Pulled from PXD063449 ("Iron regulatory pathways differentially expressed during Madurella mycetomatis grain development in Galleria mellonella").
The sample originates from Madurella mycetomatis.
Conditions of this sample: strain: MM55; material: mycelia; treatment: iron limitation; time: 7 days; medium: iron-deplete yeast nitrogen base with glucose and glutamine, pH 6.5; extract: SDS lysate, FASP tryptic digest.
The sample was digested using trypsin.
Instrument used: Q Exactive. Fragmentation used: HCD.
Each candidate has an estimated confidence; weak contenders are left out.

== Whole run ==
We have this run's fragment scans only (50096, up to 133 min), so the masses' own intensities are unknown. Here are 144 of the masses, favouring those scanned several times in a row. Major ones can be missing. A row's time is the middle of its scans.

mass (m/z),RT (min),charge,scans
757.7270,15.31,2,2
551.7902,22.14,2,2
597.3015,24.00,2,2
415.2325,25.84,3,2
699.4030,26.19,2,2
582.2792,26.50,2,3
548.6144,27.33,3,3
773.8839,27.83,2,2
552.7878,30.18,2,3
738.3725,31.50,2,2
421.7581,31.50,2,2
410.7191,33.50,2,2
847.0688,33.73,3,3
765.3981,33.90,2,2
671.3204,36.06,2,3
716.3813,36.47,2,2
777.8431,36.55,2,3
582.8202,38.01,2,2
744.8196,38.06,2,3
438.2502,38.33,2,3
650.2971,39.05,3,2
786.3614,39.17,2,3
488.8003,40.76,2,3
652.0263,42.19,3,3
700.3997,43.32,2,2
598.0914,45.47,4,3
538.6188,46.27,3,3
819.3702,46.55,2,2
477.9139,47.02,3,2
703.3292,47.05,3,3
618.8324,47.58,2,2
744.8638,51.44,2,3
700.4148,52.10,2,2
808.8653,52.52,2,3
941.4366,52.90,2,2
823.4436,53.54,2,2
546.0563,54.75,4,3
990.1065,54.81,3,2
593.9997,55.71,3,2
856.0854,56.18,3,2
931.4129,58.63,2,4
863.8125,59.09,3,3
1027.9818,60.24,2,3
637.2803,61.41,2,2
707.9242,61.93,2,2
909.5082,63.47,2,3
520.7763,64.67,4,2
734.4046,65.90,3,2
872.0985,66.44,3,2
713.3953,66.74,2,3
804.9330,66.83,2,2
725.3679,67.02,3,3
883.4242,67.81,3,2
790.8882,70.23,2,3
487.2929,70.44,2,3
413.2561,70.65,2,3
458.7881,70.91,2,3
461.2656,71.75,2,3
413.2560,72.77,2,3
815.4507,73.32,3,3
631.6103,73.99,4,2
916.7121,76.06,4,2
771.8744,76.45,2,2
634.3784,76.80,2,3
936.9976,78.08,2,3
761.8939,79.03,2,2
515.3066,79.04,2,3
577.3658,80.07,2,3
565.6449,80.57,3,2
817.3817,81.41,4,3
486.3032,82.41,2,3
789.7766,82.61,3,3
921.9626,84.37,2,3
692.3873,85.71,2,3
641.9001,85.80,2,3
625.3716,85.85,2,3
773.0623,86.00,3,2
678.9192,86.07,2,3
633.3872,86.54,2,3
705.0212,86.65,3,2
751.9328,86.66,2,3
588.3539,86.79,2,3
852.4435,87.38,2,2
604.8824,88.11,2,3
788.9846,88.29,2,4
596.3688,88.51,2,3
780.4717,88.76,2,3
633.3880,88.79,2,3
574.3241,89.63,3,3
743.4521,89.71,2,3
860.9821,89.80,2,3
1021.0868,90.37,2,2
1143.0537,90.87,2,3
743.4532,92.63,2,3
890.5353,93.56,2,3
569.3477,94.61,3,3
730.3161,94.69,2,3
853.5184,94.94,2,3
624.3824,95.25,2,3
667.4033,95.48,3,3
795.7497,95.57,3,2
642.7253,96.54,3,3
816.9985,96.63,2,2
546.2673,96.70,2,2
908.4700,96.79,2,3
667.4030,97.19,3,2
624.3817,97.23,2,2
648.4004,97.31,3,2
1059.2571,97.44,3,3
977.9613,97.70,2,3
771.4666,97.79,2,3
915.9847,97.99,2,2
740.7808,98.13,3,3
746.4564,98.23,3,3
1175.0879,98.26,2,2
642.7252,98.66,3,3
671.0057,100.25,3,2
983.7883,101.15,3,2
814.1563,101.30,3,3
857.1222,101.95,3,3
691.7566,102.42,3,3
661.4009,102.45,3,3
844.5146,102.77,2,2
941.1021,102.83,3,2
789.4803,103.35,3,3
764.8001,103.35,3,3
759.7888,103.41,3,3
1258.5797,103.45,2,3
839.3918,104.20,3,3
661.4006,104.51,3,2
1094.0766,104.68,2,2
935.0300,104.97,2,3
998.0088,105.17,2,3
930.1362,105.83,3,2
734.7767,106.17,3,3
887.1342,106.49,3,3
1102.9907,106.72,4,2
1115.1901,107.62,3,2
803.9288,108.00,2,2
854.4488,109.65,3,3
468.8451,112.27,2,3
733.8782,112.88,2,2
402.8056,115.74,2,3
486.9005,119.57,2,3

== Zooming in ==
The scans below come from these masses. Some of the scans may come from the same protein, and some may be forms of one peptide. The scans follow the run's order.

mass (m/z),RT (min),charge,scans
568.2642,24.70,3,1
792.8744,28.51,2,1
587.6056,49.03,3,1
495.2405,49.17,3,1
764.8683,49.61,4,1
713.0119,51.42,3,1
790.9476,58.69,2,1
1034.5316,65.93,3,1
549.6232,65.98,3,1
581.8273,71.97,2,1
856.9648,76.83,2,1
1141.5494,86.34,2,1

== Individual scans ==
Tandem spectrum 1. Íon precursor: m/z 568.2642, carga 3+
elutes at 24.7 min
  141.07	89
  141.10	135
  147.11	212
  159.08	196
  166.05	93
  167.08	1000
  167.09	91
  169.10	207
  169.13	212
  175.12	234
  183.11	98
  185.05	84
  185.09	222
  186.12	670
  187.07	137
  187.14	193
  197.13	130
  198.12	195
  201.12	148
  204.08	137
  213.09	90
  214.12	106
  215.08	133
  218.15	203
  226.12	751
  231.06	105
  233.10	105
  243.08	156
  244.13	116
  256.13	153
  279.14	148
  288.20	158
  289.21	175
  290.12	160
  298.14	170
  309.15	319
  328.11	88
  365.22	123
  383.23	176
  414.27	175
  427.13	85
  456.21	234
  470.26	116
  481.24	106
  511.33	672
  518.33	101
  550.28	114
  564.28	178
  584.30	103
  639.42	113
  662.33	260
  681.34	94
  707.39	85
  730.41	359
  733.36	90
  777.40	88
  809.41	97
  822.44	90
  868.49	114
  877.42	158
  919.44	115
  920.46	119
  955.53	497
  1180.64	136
Peptide matches:
1) EMDDLC(+57.02)ANDKPPVAK	very high
From: Proline-specific permease (MMYC01_209978, A0A175VRY2)
Ions assigned: 147.11 y1 | 201.12 y2-17 | 218.15 y2 | 233.10 a2 | 243.08 b2-18 | 414.27 y4 | 470.26 y9^2 | 511.33 y5 | 550.28 y10^2 | 639.42 y6 | 868.49 y8

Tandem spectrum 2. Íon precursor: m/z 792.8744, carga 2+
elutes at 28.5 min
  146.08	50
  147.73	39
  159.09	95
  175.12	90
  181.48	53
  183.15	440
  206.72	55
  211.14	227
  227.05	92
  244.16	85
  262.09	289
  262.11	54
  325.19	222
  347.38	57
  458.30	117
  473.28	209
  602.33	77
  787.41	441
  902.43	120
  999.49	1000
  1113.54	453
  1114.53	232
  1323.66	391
Peptide matches:
1) TC(+57.02)PINPDNAELGQR	very high
From: DNA-directed RNA polymerase subunit beta (MMYC01_203892, A0A175WB27)
Ions assigned: 175.12 y1 | 183.15 int. PI-28 | 211.14 int. PI | 262.09 b2 | 325.19 int. PIN | 473.28 y4 | 602.33 y5 | 787.41 y7 | 902.43 y8 | 999.49 y9 | 1113.54 y10 | 1323.66 y12

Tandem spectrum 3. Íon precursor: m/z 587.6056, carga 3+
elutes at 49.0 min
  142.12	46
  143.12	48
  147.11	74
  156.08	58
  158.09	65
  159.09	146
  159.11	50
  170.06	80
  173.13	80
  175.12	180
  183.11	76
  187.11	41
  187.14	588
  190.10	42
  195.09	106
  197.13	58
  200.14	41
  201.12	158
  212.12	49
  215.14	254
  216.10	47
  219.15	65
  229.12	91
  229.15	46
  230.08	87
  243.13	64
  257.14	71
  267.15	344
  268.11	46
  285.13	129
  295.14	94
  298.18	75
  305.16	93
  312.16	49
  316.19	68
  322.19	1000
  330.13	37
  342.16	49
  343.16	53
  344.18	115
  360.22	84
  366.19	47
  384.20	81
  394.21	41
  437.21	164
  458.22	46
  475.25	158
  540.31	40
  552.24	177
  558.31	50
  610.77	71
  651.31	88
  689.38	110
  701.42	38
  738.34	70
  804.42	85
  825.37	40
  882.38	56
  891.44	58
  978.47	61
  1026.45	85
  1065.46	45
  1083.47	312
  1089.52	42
Peptide matches:
1) IPGSWHPSM(+15.99)DGELYR	low
From: Cellobiose dehydrogenase (MMYC01_204661, A0A175WAT0), if the peptide is right
Ions assigned: 158.09 y1-17 | 159.09 immonium W | 175.12 y1 | 610.77 y10^2 | 1065.46 y9-18 | 1083.47 y9

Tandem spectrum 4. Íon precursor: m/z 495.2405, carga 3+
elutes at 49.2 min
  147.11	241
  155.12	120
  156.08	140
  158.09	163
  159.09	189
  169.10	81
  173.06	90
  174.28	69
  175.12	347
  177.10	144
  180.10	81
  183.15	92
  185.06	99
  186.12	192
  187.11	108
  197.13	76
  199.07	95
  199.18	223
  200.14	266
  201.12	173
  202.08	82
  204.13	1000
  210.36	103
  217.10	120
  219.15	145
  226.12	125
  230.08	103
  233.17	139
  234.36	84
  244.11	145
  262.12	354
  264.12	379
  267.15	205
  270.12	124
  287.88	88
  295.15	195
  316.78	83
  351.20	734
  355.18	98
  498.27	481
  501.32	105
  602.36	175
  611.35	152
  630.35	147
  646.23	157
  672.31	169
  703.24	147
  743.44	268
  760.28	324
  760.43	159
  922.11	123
Peptide matches:
1) GGDDDKGDLIFFGK	very high
From: DNA-directed RNA polymerase subunit beta (MMYC01_203892, A0A175WB27)
Ions assigned: 147.11 y1 | 186.12 y2-18 | 187.11 y2-17 | 202.08 a3 | 204.13 y2 | 230.08 b3 | 351.20 y3 | 498.27 y4 | 611.35 y5 | 760.28 b8

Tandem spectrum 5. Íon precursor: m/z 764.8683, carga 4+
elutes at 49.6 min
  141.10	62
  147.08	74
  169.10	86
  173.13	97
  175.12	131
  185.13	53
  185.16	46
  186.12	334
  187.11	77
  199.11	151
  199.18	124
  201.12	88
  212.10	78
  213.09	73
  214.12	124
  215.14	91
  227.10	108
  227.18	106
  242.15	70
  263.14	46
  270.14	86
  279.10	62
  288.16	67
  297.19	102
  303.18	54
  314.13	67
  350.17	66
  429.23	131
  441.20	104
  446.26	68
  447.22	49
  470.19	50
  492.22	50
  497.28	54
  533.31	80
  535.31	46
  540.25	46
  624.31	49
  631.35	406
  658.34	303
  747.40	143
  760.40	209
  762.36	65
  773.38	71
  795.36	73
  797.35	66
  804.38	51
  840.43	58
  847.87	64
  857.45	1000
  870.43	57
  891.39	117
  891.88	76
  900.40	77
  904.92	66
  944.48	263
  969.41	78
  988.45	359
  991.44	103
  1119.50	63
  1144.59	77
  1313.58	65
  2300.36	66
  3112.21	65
Peptide matches:
1) SSLTADEAHGISHSFDSGISLSPESQLQR	high
From: Proline-specific permease (MMYC01_209978, A0A175VRY2)
Ions assigned: 147.08 a2 | 173.13 int. SL-28 | 175.12 y1 | 199.11 int. PE-28 | 201.12 int. SL | 215.14 int. LT | 227.10 int. PE | 242.15 int. QL | 270.14 b3-18 | 288.16 b3 | 303.18 y2 | 314.13 int. SPE | 429.23 y7^2 | 631.35 y5 | 760.40 y6 | 840.43 y7-17 | 857.45 y7 | 891.39 b18-18^2 | 900.40 b18^2 | 944.48 y8 | 991.44 b20-18^2 | 1144.59 y10

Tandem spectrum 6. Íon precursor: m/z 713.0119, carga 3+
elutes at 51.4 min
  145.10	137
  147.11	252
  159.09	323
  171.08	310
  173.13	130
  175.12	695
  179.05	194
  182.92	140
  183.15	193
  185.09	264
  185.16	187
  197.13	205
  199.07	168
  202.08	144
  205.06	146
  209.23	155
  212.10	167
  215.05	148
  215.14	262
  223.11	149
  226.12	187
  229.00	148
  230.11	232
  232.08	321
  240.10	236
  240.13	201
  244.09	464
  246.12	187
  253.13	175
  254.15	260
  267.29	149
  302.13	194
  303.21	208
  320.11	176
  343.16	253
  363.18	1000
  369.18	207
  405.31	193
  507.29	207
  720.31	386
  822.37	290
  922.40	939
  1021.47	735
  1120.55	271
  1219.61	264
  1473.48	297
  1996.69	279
Peptide matches:
1) STESGIVDQVVVTTNQDGMR selected as M+1	high
From: DNA-directed RNA polymerase subunit beta (MMYC01_203892, A0A175WB27)
Ions assigned: 171.08 b2-18 | 175.12 y1 | 343.16 int. VDQ | 363.18 y3 | 720.31 y6 | 922.40 y8 | 1021.47 y9 | 1120.55 y10 | 1219.61 y11

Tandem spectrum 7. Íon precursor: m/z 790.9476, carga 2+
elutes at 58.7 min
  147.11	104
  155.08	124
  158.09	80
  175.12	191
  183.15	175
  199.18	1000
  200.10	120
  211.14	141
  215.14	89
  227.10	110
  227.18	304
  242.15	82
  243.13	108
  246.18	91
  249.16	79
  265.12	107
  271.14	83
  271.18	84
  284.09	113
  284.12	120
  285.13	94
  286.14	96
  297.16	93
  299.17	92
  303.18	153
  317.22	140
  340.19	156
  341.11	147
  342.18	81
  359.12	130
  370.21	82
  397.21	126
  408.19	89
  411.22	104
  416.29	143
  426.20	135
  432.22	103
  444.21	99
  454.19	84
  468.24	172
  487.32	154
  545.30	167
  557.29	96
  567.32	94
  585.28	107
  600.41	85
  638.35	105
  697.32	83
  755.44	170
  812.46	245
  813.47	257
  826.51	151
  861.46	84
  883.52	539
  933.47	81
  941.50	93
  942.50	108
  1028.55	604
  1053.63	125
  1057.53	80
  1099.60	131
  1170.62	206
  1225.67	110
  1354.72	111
Peptide matches: unknown
Several fragments fit a peptide of similar m/z: IIGATAHFVTADLDEGPIIEQR (3+, m/z 789.41): 175.12 y1 | 227.18 b2 | 303.18 y2 | 432.22 y3 | 545.30 y4 | 755.44 y6 | 812.46 y7 | 941.50 y8

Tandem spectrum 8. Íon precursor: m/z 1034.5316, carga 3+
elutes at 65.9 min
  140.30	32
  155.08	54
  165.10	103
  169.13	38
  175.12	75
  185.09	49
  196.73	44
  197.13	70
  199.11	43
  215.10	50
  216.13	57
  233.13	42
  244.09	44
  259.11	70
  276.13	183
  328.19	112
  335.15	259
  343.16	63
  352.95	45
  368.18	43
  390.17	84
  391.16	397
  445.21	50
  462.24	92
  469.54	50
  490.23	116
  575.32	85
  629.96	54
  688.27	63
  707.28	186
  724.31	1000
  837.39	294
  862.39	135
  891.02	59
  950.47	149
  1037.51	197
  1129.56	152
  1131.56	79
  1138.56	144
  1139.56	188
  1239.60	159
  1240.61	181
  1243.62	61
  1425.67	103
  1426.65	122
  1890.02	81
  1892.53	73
Peptide matches:
1) FQDVLISKPTLTETTGETTSLLPYEC(+57.02)R selected as M+2	high
From: DNA-directed RNA polymerase subunit beta (MMYC01_203892, A0A175WB27)
Ions assigned: 175.12 y1 | 199.11 int. PT | 215.10 int. DV | 216.13 int. SK | 244.09 int. QD | 259.11 b2-17 | 276.13 b2 | 328.19 int. DVL | 335.15 y2 | 343.16 int. QDV | 390.17 int. PYE | 391.16 b3 | 462.24 a4 | 490.23 b4 | 707.28 y5-17 | 724.31 y5 | 837.39 y6 | 950.47 y7 | 1037.51 y8 | 1138.56 y9 | 1139.56 y9 13C | 1239.60 y10 | 1240.61 y22-17^2 | 1425.67 y12

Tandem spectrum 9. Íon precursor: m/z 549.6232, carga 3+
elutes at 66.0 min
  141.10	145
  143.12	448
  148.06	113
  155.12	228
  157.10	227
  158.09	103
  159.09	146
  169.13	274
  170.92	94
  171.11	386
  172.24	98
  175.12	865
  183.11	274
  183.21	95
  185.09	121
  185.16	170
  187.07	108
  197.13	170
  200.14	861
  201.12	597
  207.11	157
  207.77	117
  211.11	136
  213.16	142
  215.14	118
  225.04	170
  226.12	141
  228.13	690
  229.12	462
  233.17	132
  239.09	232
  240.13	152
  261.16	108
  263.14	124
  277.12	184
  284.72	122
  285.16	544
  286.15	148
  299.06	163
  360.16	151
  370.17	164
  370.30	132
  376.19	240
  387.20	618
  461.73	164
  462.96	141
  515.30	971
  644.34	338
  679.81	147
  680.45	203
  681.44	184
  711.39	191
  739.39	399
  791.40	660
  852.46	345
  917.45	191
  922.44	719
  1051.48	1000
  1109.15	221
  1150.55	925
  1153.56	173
Peptide matches:
1) VGINIVEMFEKPDR	very high
From: DNA-directed RNA polymerase subunit beta (MMYC01_203892, A0A175WB27)
Ions assigned: 157.10 b2 | 158.09 y1-17 | 175.12 y1 | 285.16 int. GIN | 360.16 int. VEM | 370.17 y3-17 | 387.20 y3 | 461.73 y7^2 | 515.30 y4 | 644.34 y5 | 791.40 y6 | 922.44 y7 | 1051.48 y8 | 1150.55 y9

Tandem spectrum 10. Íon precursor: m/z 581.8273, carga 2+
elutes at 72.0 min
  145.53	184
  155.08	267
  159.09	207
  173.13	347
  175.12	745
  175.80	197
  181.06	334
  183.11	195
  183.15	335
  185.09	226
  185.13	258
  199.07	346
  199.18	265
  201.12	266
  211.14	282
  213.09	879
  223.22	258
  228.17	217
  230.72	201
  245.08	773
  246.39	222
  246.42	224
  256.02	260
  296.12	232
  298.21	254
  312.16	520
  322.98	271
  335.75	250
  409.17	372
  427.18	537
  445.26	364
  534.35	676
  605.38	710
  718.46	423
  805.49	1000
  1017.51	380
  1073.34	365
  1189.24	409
Peptide matches:
1) EDISLAIVFR	very high
From: DNA-directed RNA polymerase subunit beta (MMYC01_203892, A0A175WB27)
Ions assigned: 175.12 y1 | 245.08 b2 | 298.21 int. LAI | 427.18 b4-18 | 605.38 y5 | 718.46 y6 | 805.49 y7

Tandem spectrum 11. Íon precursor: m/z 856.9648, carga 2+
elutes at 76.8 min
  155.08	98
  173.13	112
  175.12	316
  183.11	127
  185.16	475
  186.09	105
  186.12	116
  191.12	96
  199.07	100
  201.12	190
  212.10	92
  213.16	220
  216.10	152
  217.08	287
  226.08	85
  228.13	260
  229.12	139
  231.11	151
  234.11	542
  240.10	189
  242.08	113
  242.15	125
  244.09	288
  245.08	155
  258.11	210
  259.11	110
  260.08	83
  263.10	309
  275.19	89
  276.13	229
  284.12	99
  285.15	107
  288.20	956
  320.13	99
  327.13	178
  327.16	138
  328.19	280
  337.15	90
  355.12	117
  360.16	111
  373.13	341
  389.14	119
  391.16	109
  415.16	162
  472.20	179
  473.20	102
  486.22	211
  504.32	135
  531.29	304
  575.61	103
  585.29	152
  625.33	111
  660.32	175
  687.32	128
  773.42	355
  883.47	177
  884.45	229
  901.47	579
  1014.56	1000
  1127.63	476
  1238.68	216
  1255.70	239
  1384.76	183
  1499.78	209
Peptide matches:
1) VLDEQILQLEQDLR selected as M+1	very high
From: Protein hook (MMYC01_202135, A0A175WAN8)
Ions assigned: 175.12 y1 | 185.16 a2 | 201.12 int. LD-28 | 213.16 b2 | 216.10 int. QD-28 | 217.08 int. DE-28 | 229.12 int. LD | 240.10 int. EQ-18 | 242.15 int. QI | 244.09 int. QD | 245.08 int. DE | 258.11 int. EQ | 288.20 y2 | 328.19 b3 | 355.12 int. DEQ-18 | 373.13 int. DEQ | 486.22 int. LDEQ | 531.29 y4 | 585.29 b5 | 660.32 y5 | 773.42 y6 | 883.47 y7-18 | 884.45 y7-17 | 901.47 y7 | 1014.56 y8 | 1127.63 y9 | 1238.68 y10-17 | 1255.70 y10 | 1384.76 y11 | 1499.78 y12

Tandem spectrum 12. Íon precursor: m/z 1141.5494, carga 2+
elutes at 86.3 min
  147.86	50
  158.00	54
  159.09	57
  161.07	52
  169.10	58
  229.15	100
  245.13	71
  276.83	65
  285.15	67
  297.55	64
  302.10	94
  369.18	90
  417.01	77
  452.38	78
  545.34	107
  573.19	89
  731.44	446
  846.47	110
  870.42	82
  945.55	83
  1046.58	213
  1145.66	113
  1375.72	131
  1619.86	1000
Peptide matches:
1) GMEGDATPFTEVTVDSVSGLLR selected as M+1	high
From: DNA-directed RNA polymerase subunit beta (MMYC01_203892, A0A175WB27)
Ions assigned: 161.07 a2 | 245.13 int. PF | 545.34 y5 | 731.44 y7 | 846.47 y8 | 945.55 y9 | 1046.58 y10 | 1145.66 y11 | 1619.86 y15

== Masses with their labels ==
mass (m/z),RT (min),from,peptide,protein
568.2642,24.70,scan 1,EMDDLC(+57.02)ANDKPPVAK,Proline-specific permease (A0A175VRY2)
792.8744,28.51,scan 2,TC(+57.02)PINPDNAELGQR,DNA-directed RNA polymerase subunit beta (A0A175WB27)
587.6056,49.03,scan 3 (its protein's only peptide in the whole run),IPGSWHPSM(+15.99)DGELYR (uncertain),"Cellobiose dehydrogenase (A0A175WAT0), if the peptide is right (rests on one peptide)"
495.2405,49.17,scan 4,GGDDDKGDLIFFGK,DNA-directed RNA polymerase subunit beta (A0A175WB27)
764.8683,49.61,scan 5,SSLTADEAHGISHSFDSGISLSPESQLQR,Proline-specific permease (A0A175VRY2)
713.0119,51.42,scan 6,STESGIVDQVVVTTNQDGMR selected as M+1,DNA-directed RNA polymerase subunit beta (A0A175WB27)
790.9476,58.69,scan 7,no label,-
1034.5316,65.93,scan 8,FQDVLISKPTLTETTGETTSLLPYEC(+57.02)R selected as M+2,DNA-directed RNA polymerase subunit beta (A0A175WB27)
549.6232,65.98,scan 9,VGINIVEMFEKPDR,DNA-directed RNA polymerase subunit beta (A0A175WB27)
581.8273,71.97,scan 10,EDISLAIVFR,DNA-directed RNA polymerase subunit beta (A0A175WB27)
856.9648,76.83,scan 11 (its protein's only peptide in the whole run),VLDEQILQLEQDLR selected as M+1,Protein hook (A0A175WAN8) (rests on one peptide)
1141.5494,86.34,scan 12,GMEGDATPFTEVTVDSVSGLLR selected as M+1,DNA-directed RNA polymerase subunit beta (A0A175WB27)

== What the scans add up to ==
- Scans 1 and 5: 2 peptides of Proline-specific permease (MMYC01_209978, A0A175VRY2). These scans cover residues 5-33 and 516-530 of its 541 residues.
- Scans 2, 4, 6, 8, 9, 10 and 12: 7 peptides of DNA-directed RNA polymerase subunit beta (MMYC01_203892, A0A175WB27). These scans cover residues 107-133, 199-212, 325-334, 920-933, 969-982, 997-1016 and 1093-1114 of its 1280 residues.